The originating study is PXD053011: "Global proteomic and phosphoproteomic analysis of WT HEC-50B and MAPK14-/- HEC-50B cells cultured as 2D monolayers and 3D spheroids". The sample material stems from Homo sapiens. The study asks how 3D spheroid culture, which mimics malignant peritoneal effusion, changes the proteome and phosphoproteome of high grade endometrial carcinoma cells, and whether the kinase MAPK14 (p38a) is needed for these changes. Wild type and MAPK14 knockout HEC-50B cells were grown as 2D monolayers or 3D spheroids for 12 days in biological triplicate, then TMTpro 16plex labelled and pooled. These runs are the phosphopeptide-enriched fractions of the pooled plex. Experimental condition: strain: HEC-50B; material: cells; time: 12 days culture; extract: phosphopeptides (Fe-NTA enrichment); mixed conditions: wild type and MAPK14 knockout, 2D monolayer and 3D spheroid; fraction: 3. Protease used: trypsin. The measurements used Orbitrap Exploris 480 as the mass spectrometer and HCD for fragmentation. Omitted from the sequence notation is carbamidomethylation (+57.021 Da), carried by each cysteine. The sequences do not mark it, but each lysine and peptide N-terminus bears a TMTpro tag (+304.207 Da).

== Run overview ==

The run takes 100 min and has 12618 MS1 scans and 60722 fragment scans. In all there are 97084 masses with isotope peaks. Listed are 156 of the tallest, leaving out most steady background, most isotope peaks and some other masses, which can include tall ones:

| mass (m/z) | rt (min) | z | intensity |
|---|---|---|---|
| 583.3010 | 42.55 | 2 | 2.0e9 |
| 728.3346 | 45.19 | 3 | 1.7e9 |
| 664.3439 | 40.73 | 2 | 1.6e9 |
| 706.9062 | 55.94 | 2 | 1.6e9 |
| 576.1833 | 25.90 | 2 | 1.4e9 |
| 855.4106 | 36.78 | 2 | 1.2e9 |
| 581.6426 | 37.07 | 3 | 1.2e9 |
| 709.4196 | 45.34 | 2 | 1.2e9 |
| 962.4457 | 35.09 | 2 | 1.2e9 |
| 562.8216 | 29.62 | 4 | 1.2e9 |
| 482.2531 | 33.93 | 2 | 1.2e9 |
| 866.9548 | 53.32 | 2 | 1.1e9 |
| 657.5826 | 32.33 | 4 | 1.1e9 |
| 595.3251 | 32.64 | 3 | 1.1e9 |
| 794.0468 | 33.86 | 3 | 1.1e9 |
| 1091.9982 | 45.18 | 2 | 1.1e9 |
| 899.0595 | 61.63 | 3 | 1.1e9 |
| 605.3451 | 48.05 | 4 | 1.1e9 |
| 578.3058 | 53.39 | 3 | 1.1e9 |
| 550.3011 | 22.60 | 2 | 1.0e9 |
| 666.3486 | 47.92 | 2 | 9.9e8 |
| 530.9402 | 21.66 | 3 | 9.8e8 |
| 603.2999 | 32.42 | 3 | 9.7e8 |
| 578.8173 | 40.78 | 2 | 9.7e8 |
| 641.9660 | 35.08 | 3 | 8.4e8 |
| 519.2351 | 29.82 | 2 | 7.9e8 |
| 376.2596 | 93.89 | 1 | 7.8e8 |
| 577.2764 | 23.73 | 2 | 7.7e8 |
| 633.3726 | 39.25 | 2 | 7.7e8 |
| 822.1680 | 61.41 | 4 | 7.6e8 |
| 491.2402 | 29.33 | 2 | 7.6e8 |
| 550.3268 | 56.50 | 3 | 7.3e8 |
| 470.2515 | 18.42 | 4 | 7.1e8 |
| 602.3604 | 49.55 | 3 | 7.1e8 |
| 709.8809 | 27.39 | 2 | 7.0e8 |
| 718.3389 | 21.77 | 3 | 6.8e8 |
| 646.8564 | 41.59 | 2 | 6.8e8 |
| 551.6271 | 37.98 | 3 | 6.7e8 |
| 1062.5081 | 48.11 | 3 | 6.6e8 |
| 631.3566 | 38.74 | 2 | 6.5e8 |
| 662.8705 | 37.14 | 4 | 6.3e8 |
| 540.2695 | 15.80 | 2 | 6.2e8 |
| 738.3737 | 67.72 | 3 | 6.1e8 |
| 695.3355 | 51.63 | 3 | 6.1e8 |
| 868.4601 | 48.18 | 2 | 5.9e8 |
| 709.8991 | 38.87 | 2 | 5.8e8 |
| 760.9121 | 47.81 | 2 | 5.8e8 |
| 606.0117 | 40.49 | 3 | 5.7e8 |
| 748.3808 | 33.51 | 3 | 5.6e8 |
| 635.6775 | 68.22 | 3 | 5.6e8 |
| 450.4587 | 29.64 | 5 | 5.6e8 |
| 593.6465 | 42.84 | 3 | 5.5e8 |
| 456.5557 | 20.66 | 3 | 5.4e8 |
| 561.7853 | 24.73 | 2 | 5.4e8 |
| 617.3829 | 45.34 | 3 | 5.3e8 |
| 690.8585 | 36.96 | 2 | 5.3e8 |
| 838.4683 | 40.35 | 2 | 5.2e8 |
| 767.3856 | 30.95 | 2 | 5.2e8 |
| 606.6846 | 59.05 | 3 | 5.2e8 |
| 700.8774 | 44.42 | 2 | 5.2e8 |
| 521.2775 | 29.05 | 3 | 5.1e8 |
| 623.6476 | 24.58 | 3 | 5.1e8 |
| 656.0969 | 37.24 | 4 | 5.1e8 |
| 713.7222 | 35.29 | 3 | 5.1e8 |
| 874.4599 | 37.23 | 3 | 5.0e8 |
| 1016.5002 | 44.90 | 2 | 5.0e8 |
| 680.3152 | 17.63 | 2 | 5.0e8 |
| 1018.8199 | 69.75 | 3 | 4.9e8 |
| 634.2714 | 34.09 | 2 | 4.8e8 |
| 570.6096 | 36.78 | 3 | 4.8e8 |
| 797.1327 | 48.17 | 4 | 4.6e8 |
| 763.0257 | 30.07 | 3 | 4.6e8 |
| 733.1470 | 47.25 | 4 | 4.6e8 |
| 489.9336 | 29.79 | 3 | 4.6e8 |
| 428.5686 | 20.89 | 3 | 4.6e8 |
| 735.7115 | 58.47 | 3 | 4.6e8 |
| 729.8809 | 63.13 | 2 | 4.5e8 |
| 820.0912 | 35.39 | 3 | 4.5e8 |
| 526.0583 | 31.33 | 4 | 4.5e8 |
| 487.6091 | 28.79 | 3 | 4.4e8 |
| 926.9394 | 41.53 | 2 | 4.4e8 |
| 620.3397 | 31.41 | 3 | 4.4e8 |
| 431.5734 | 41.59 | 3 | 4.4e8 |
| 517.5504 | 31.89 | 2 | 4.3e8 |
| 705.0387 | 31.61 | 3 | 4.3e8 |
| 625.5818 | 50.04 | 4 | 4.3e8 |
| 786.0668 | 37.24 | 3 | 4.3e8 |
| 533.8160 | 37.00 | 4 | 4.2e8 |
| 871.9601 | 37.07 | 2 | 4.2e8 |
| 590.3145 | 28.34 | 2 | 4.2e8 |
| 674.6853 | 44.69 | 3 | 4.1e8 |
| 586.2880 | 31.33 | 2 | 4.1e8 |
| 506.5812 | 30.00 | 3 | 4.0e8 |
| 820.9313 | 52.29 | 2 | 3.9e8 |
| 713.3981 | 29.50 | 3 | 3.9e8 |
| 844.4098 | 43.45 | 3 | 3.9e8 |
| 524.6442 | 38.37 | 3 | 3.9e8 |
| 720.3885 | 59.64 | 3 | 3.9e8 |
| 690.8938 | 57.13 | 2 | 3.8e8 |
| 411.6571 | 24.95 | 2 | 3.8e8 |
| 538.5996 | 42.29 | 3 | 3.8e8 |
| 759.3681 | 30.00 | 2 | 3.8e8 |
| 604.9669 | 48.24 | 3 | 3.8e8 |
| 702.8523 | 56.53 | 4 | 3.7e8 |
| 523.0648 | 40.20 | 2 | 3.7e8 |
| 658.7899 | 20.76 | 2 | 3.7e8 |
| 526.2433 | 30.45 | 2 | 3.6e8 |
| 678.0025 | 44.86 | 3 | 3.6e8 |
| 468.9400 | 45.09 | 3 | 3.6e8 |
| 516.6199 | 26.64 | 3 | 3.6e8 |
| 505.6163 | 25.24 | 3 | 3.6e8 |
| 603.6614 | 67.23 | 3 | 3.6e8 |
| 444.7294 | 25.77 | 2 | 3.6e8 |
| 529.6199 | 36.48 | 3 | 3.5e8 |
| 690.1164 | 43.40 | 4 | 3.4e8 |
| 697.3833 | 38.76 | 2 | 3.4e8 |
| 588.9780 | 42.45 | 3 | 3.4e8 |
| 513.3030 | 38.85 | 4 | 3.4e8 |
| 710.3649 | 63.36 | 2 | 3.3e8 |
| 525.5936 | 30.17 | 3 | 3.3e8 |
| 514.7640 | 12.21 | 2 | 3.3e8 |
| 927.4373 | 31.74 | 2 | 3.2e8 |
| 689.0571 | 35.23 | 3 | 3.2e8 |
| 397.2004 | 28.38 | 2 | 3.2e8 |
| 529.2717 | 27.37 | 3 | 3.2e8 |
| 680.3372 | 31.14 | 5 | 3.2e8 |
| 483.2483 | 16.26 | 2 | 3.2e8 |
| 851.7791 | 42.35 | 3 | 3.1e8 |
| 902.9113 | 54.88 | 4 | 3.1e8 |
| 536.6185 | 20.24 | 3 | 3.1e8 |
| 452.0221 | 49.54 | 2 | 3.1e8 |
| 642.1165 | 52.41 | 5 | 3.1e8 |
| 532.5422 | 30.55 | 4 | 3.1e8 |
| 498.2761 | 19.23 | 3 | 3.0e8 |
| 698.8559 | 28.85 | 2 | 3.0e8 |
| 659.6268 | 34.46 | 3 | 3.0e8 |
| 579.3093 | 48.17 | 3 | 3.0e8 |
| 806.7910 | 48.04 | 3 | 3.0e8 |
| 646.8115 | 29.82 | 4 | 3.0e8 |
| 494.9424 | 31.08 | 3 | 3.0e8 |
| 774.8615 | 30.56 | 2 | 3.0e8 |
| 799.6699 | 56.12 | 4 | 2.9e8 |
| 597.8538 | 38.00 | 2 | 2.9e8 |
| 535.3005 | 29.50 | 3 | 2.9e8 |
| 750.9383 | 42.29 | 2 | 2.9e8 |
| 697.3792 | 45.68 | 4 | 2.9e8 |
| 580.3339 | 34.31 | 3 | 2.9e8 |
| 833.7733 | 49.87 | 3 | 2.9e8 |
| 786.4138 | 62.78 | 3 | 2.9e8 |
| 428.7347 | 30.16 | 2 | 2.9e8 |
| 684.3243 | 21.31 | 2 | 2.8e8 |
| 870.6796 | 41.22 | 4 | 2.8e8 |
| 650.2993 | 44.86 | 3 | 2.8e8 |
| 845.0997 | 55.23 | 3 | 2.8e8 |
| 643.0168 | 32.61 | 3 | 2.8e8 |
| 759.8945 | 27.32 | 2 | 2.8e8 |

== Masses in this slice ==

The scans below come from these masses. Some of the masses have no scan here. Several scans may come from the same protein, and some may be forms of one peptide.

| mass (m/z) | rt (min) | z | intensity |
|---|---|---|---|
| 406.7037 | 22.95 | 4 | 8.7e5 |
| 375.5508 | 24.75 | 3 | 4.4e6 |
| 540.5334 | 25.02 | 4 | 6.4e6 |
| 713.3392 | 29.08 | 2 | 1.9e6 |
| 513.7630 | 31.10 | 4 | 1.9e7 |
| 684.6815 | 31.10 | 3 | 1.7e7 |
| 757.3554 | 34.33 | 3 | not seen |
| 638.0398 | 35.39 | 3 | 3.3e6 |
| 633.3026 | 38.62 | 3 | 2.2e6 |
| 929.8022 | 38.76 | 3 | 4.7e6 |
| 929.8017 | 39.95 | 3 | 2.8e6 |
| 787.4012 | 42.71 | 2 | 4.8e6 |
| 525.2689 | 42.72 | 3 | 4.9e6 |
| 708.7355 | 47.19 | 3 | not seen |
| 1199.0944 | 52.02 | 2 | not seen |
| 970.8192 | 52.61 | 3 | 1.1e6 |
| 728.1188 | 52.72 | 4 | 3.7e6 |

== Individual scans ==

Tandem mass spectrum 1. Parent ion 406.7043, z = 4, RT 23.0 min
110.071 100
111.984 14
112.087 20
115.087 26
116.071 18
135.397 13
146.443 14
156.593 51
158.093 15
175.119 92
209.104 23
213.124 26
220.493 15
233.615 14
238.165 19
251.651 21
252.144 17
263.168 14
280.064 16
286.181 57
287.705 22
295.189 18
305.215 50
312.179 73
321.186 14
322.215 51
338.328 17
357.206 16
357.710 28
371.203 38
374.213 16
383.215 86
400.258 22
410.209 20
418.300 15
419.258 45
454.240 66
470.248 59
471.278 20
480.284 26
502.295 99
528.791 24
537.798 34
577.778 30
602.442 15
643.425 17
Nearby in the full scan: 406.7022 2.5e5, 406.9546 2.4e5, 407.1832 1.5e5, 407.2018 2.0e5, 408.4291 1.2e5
Candidate: LRS(+79.97)PSNDSAHR
Match probability: 0.99
Assignments: immonium H at 110.071, immonium R-NH3 at 112.087, y2^2 at 156.593, y1-NH3 at 158.093, y1 at 175.119, internal AH at 209.104, b2^2 at 287.705, intact tag at 305.215, y2 at 312.179, b3-H3PO4^2 at 322.215, b3^2 at 371.203, y3 at 383.215, b1 at 418.300, b5-H2O^2 at 454.240, y4 at 470.248, b6-H3PO4^2 at 471.278, b7-H3PO4^2 at 528.791, b7^2 at 577.778, b3-H3PO4 at 643.425

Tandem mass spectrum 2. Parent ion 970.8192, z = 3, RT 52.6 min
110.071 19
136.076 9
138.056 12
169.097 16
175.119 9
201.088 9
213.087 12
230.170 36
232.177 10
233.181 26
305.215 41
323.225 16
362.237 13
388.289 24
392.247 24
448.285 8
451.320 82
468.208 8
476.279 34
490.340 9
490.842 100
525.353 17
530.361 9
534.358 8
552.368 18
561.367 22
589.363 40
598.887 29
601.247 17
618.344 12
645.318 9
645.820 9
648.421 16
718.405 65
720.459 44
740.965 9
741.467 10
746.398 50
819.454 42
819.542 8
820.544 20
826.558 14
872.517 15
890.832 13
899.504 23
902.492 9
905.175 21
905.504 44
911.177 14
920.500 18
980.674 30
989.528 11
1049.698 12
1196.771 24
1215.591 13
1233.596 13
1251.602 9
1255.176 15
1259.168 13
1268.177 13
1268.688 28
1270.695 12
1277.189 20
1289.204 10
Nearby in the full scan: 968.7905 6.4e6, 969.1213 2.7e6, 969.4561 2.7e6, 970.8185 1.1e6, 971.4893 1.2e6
Candidate: GNIETTS(+79.97)EDGQVFS(+79.97)PKK picked at isotope +1
Match probability: 0.85
Assignments: intact tag at 305.215, b1 at 362.237, a2 at 448.285, y1 at 451.320, b2 at 476.279, y3^2 at 490.842, y4-H3PO4^2 at 525.353, internal PK at 530.361, a3 at 561.367, b3 at 589.363, y5-H3PO4^2 at 598.887, y6-H3PO4^2 at 648.421, b4 at 718.405, y8-H3PO4^2 at 740.965, y8-H3PO4^2 M+1 at 741.467, b5 at 819.454, b6-H2O at 902.492, b6 at 920.500, y3 at 980.674, b7-H3PO4 at 989.528, y4-H3PO4 at 1049.698, y5-H3PO4 at 1196.771, b9-H3PO4 at 1233.596

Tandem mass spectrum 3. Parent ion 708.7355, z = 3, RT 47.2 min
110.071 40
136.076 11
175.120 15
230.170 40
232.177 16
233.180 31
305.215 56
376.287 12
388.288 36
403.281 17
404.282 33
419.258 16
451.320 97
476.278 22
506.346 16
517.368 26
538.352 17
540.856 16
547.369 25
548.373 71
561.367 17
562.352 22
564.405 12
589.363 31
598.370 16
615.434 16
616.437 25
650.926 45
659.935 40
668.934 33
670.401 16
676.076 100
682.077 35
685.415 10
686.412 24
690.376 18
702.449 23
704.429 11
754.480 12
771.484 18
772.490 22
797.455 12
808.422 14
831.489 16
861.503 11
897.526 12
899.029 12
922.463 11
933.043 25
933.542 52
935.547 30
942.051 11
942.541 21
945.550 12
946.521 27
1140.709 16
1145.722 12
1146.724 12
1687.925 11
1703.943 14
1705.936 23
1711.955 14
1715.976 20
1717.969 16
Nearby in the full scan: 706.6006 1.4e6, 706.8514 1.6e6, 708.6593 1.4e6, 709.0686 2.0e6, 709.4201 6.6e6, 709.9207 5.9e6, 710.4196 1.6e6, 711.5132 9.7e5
Candidate: NGILEDS(+79.97)QKK
Match probability: 0.95
Assignments: intact tag at 305.215, b1 at 419.258, y1 at 451.320, b2 at 476.278, y3^2 at 506.346, y4-H3PO4^2 at 540.856, a3 at 561.367, b3 at 589.363, y5-H3PO4^2 at 598.370, parent-H3PO4^3 at 676.076, b4-NH3 at 685.415, b4 at 702.449, b5 at 831.489, b6 at 946.521, y9-H2O at 1687.925, y9 at 1705.936

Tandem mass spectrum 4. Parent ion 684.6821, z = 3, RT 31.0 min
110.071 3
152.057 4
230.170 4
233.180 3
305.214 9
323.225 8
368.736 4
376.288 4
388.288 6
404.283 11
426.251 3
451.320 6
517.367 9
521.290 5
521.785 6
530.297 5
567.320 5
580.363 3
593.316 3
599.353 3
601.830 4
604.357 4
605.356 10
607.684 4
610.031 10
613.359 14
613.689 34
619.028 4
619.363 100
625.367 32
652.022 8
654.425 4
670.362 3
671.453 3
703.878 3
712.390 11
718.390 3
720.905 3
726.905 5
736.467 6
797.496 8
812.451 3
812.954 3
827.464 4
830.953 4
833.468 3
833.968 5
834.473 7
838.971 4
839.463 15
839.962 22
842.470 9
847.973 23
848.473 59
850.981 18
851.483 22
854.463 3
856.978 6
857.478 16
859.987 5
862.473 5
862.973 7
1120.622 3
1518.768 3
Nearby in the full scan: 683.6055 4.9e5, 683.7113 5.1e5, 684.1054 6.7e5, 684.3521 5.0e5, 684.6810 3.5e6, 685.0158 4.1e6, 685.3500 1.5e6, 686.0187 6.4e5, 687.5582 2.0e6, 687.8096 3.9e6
Candidate: VLHS(+79.97)GS(+79.97)RDREK
Match probability: 0.99
Assignments: immonium H at 110.071, intact tag at 305.214, y3^2 at 368.736, a1 at 376.288, b1 at 404.283, y4^2 at 426.251, y1 at 451.320, b2 at 517.367, y7-H3PO4^2 at 567.320, y2 at 580.363, parent-H3PO4^3 at 652.022, b3 at 654.425, y3 at 736.467, y4-NH3 at 834.473

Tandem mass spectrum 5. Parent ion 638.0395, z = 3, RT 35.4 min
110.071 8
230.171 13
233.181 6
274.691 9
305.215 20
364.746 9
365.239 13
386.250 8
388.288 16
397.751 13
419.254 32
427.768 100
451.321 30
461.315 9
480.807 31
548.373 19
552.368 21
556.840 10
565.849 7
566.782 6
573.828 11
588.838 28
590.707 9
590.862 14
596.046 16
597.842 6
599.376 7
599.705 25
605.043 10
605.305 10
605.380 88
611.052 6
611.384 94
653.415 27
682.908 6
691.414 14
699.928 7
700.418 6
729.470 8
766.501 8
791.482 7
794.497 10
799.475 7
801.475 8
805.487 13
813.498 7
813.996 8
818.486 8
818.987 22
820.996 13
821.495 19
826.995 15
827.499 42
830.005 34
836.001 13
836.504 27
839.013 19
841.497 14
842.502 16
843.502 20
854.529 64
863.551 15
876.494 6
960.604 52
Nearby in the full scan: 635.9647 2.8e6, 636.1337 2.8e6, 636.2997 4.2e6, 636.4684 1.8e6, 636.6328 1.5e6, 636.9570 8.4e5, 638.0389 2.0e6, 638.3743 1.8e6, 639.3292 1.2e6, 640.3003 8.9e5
Candidate: RGPRT(+79.97)PPITTK
Match probability: 0.99
Assignments: intact tag at 305.215, b4^2 at 386.250, b5-H3PO4^2 at 427.768, y1 at 451.321, b1 at 461.315, y6^2 at 480.807, y2 at 552.368, parent-H3PO4^3 at 605.380, y3 at 653.415, y4 at 766.501, b5-H3PO4 at 854.529, y5 at 863.551, y6 at 960.604

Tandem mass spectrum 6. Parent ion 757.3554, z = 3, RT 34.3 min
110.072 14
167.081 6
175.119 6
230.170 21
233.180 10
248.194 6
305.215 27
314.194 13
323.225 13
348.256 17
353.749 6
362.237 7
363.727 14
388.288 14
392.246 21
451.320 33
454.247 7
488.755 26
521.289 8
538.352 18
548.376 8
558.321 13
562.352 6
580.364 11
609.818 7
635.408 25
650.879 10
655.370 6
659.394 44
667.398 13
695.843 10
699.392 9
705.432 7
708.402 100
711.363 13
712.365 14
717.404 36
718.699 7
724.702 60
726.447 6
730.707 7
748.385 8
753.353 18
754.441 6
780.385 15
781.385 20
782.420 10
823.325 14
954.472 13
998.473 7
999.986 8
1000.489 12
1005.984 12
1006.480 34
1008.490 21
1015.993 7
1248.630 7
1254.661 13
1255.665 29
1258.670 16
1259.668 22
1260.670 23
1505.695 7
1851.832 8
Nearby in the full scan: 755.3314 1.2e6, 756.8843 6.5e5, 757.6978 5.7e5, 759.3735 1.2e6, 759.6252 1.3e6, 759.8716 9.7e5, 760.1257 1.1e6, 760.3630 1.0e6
Candidate: SERTES(+79.97)LEGDDESK
Match probability: 0.90
Assignments: intact tag at 305.215, b1 at 392.246, y1 at 451.320, b5^2 at 454.247, b6-H3PO4^2 at 488.755, b2 at 521.289, y2 at 538.352, b8-H3PO4^2 at 609.818, y3 at 667.398, b10-H3PO4^2 at 695.843, parent-H3PO4^3 at 724.702, b11-H3PO4^2 at 753.353, y4 at 782.420, y6 at 954.472, b11-H3PO4 at 1505.695

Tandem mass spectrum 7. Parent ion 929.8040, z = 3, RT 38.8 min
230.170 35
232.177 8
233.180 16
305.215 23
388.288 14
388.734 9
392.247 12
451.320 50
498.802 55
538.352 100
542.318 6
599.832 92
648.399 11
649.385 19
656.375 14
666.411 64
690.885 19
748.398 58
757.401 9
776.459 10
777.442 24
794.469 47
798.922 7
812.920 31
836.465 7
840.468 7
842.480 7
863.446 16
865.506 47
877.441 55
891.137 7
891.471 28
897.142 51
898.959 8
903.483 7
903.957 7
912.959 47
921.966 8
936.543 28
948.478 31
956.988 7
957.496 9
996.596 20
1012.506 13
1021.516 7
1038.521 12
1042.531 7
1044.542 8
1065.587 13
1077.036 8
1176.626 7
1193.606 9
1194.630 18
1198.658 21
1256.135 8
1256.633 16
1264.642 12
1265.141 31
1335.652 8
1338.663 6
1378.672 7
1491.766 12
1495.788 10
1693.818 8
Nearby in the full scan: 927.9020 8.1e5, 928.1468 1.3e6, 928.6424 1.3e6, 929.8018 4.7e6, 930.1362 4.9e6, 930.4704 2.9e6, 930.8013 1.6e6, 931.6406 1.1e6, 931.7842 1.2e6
Candidate: SKGDSDIS(+79.97)DEEAAQQSK
Match probability: 0.99
Assignments: intact tag at 305.215, y4-H2O^2 at 388.734, b1 at 392.247, y1 at 451.320, b4^2 at 498.802, y2 at 538.352, b5^2 at 542.318, b6^2 at 599.832, y3-H2O at 648.399, y3-NH3 at 649.385, b7^2 at 656.375, y3 at 666.411, b8-H3PO4^2 at 690.885, b9-H3PO4^2 at 748.398, y4-H2O at 776.459, y4-NH3 at 777.442, y4 at 794.469, b10-H3PO4^2 at 812.920, y5 at 865.506, b11-H3PO4^2 at 877.441, parent-H3PO4^3 at 897.142, b12-H3PO4^2 at 912.959, y6 at 936.543, b13-H3PO4^2 at 948.478, b4 at 996.596, b14-H3PO4^2 at 1012.506, y7 at 1065.587, y8-H2O at 1176.626, y8 at 1194.630, b6 at 1198.658, y10-H3PO4 at 1378.672, y11-H3PO4 at 1491.766, b9-H3PO4 at 1495.788, y13-H3PO4 at 1693.818

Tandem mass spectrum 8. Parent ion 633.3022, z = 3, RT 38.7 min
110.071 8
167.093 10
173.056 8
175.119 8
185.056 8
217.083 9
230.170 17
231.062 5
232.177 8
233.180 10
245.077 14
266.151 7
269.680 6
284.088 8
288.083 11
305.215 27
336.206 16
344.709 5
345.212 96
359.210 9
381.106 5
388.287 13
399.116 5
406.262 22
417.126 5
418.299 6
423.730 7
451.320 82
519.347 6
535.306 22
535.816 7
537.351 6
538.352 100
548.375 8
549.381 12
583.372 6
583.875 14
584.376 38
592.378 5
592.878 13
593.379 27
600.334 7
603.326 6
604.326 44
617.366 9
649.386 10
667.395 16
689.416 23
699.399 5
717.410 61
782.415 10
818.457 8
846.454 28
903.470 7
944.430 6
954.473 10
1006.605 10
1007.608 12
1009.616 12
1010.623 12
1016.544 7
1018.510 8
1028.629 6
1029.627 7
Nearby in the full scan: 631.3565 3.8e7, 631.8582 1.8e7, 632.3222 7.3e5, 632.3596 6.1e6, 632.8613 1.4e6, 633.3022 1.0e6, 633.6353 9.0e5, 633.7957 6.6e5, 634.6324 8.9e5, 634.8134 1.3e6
Relative to scan 6, this peptide measures about 372.16 Da lighter. The peaks in common include that scan's y1, y2, y3, y4 and y6.
Candidate: TES(+79.97)LEGDDESK
Match probability: 0.99
Assignments: internal GD at 173.056, internal ES at 217.083, internal DD at 231.062, internal DE at 245.077, y2^2 at 269.680, internal GDD at 288.083, intact tag at 305.215, b1 at 406.262, internal EGDD at 417.126, y1 at 451.320, b2 at 535.306, y2 at 538.352, b3-H3PO4 at 604.326, y3-H2O at 649.386, y3 at 667.395, b4-H3PO4 at 717.410, y4 at 782.415, b5-H3PO4 at 846.454, b6-H3PO4 at 903.470, b5 at 944.430, y6 at 954.473, b7-H3PO4 at 1018.510

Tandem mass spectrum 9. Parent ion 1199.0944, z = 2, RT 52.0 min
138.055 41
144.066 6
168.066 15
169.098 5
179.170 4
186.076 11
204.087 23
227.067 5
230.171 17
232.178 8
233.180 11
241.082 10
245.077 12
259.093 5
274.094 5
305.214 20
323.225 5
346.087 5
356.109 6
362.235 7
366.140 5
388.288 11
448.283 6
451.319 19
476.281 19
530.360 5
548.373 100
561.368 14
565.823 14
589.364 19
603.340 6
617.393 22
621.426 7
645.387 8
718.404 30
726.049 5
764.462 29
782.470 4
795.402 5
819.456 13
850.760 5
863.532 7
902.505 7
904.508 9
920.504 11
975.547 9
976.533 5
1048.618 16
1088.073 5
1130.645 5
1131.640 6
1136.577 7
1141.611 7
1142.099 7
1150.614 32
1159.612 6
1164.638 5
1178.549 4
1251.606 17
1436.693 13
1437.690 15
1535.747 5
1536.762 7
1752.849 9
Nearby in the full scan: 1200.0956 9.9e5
Candidate: GNIETTSEDGQVFS(+79.97)PK
Match probability: 0.99
Assignments: internal ED-H2O at 227.067, internal ED at 245.077, intact tag at 305.214, b1 at 362.235, a2 at 448.283, y1 at 451.319, b2 at 476.281, y2-H2O at 530.360, y2 at 548.373, a3 at 561.368, b3 at 589.364, y3-H3PO4 at 617.393, b4 at 718.404, y4-H3PO4 at 764.462, b5 at 819.456, y5-H3PO4 at 863.532, b6-H2O at 902.505, b6 at 920.504, y7-H3PO4 at 1048.618, b8 at 1136.577, b9 at 1251.606, b11 at 1436.693, b11 M+1 at 1437.690, b12 at 1535.747, b12 M+1 at 1536.762

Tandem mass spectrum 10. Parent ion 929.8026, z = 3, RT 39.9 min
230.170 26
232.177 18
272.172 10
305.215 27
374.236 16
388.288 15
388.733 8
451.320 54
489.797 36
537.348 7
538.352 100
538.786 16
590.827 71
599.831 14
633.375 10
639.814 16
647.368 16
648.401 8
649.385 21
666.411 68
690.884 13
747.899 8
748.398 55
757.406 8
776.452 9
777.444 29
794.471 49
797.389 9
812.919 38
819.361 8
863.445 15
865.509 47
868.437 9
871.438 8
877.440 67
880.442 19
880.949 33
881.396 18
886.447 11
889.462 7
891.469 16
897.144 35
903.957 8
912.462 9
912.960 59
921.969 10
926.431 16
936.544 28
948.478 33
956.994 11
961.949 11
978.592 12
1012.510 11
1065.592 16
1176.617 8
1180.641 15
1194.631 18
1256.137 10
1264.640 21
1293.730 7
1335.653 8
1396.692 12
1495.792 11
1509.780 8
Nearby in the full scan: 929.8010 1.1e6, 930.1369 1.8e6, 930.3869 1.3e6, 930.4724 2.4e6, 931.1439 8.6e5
The same precursor as scan 7. A modification may sit on another residue here, which would move the fragments between the two sites. The peaks in common include scan 7's y1, y2, y3, y4, y5, y6, y7 and y8.
Candidate: S(+79.97)KGDSDISDEEAAQQSK
Match probability: 0.99
Assignments: intact tag at 305.215, y4-H2O^2 at 388.733, y1 at 451.320, b4-H3PO4^2 at 489.797, y2 at 538.352, b4^2 at 538.786, b6-H3PO4^2 at 590.827, b6^2 at 639.814, b7-H3PO4^2 at 647.368, y3-H2O at 648.401, y3-NH3 at 649.385, y3 at 666.411, b8-H3PO4^2 at 690.884, b9-H3PO4^2 at 748.398, y4-NH3 at 777.444, y4 at 794.471, b9^2 at 797.389, y5 at 865.509, b11-H3PO4^2 at 877.440, parent-H3PO4^3 at 897.144, b12-H3PO4^2 at 912.960, b11^2 at 926.431, y6 at 936.544, b13-H3PO4^2 at 948.478, b12^2 at 961.949, b4-H3PO4 at 978.592, b14-H3PO4^2 at 1012.510, y7 at 1065.592, y8-H2O at 1176.617, b6-H3PO4 at 1180.641, y8 at 1194.631, b7-H3PO4 at 1293.730, y10 at 1396.692, b9-H3PO4 at 1495.792, y11 at 1509.780

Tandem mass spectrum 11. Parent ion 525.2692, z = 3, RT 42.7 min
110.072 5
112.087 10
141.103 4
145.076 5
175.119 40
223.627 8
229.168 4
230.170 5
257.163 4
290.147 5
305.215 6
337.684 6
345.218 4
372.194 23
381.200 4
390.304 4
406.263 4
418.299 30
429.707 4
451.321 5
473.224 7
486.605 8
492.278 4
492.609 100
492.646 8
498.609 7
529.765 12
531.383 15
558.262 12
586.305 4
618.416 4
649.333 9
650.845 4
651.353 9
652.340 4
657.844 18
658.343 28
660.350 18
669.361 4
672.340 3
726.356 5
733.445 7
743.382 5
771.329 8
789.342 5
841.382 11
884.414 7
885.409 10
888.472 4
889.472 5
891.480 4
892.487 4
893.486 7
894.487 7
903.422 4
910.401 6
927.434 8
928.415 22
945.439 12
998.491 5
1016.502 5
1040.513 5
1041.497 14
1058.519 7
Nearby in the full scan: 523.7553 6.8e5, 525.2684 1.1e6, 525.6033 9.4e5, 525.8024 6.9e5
Candidate: LISDS(+79.97)VERDR
Match probability: 0.99
Assignments: immonium R-NH3 at 112.087, y1 at 175.119, y3^2 at 223.627, y2 at 290.147, intact tag at 305.215, y5^2 at 337.684, y6-H3PO4^2 at 372.194, a1 at 390.304, b1 at 418.299, y7-H3PO4^2 at 429.707, y8-H3PO4^2 at 473.224, parent-H3PO4^3 at 492.609, y9-H3PO4^2 at 529.765, b2 at 531.383, y4-NH3 at 558.262, b3 at 618.416, b9-H3PO4^2 at 651.353, b4 at 733.445, y6-H3PO4 at 743.382, y8-H3PO4 at 945.439, y9-H3PO4 at 1058.519

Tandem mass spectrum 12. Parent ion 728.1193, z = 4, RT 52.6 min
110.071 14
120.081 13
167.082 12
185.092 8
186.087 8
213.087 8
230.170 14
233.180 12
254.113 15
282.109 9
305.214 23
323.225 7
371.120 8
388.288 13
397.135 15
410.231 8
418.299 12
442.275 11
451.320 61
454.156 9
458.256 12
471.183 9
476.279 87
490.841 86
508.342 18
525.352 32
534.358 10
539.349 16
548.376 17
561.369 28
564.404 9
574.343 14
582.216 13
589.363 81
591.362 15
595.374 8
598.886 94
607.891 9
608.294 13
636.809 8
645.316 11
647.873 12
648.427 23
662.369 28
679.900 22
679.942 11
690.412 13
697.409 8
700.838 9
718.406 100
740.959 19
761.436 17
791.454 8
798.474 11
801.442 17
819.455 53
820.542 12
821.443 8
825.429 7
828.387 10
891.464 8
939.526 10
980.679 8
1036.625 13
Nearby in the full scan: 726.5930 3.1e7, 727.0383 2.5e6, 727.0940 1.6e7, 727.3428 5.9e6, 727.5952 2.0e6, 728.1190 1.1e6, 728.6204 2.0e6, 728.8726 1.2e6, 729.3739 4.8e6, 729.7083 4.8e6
Relative to scan 9, the neutral mass is about 512.27 Da heavier. Recurring here: scan 9's b2, b3, b4, b5 and y1.
Candidate: GNIETTS(+79.97)EDGQVFS(+79.97)PKK
Match probability: 0.90
Not ruled out: GNIETT(+79.97)SEDGQVFS(+79.97)PKK (confidence 0.10)
Assignments under the best match: immonium F at 120.081, internal GQ at 186.087, intact tag at 305.214, y1 at 451.320, b2 at 476.279, y3^2 at 490.841, y4-H3PO4^2 at 525.352, a3 at 561.369, y4^2 at 574.343, b3 at 589.363, y5-H3PO4^2 at 598.886, y5^2 at 647.873, a4 at 690.412, y6^2 at 697.409, b4 at 718.406, y8-H3PO4^2 at 740.959, y7^2 at 761.436, a5 at 791.454, y9-H3PO4^2 at 798.474, b5-H2O at 801.442, b5 at 819.455, y3 at 980.679

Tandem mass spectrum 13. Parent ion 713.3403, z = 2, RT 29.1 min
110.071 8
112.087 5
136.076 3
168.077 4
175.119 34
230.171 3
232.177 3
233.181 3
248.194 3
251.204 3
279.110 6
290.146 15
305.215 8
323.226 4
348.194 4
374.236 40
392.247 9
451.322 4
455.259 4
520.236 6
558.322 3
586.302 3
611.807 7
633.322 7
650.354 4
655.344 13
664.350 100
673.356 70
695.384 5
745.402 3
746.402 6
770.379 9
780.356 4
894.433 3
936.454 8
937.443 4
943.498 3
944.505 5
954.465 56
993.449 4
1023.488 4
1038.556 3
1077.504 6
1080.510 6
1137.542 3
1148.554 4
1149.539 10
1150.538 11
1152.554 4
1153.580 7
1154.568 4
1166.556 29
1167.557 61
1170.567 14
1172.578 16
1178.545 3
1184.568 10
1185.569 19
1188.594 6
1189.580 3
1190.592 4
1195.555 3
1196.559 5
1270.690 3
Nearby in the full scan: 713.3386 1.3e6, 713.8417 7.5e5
Candidate: S(+79.97)PSHLTEDR
Match probability: 0.99
Assignments: immonium H at 110.071, immonium R-NH3 at 112.087, y1 at 175.119, y2 at 290.146, intact tag at 305.215, b4-H3PO4^2 at 348.194, b6-H3PO4^2 at 455.259, y4 at 520.236, b3-H3PO4 at 558.322, y5 at 633.322, parent-H3PO4^2 at 664.350, b4-H3PO4 at 695.384, y6 at 770.379, y8-H2O at 936.454, y8-NH3 at 937.443, y8 at 954.465, b7-H3PO4 at 1038.556, b8-H3PO4 at 1153.580

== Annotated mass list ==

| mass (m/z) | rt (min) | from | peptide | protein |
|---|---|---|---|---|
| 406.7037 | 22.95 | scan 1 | LRS(+79.97)PSNDSAHR | ZC3H13 |
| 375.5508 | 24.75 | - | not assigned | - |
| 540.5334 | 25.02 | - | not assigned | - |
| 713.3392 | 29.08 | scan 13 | S(+79.97)PSHLTEDR | ZC3H13 |
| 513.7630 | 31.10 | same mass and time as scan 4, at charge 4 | VLHS(+79.97)GS(+79.97)RDREK | ZC3H13 |
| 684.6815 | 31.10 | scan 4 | VLHS(+79.97)GS(+79.97)RDREK | ZC3H13 |
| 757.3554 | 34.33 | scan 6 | SERTES(+79.97)LEGDDESK | ZC3H13 |
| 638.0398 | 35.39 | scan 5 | RGPRT(+79.97)PPITTK | ZC3H13 |
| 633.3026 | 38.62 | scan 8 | TES(+79.97)LEGDDESK | ZC3H13 |
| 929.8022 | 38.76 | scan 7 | SKGDSDIS(+79.97)DEEAAQQSK | ZC3H13 |
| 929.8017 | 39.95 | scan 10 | S(+79.97)KGDSDISDEEAAQQSK | ZC3H13 |
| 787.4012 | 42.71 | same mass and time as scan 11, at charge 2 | LISDS(+79.97)VERDR | ZC3H13 |
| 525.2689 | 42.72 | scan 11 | LISDS(+79.97)VERDR | ZC3H13 |
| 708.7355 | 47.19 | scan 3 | NGILEDS(+79.97)QKK | ZC3H13 |
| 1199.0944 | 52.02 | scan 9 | GNIETTSEDGQVFS(+79.97)PK | ZC3H13 |
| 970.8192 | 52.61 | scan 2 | GNIETTS(+79.97)EDGQVFS(+79.97)PKK picked at isotope +1 | ZC3H13 |
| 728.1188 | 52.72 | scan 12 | GNIETTS(+79.97)EDGQVFS(+79.97)PKK (site uncertain) | ZC3H13 |

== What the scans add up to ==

- Scans 1, 2, 3, 4, 5, 6, 7, 8, 9, 10, 11, 12 and 13: 11 peptides of Zinc finger CCCH domain-containing protein 13 (ZC3H13, Q5T200). These scans cover residues 877-885, 980-996, 1010-1026, 1029-1039, 1050-1059, 1206-1216, 1227-1237, 1362-1371 and 1433-1446 of its 1668 residues.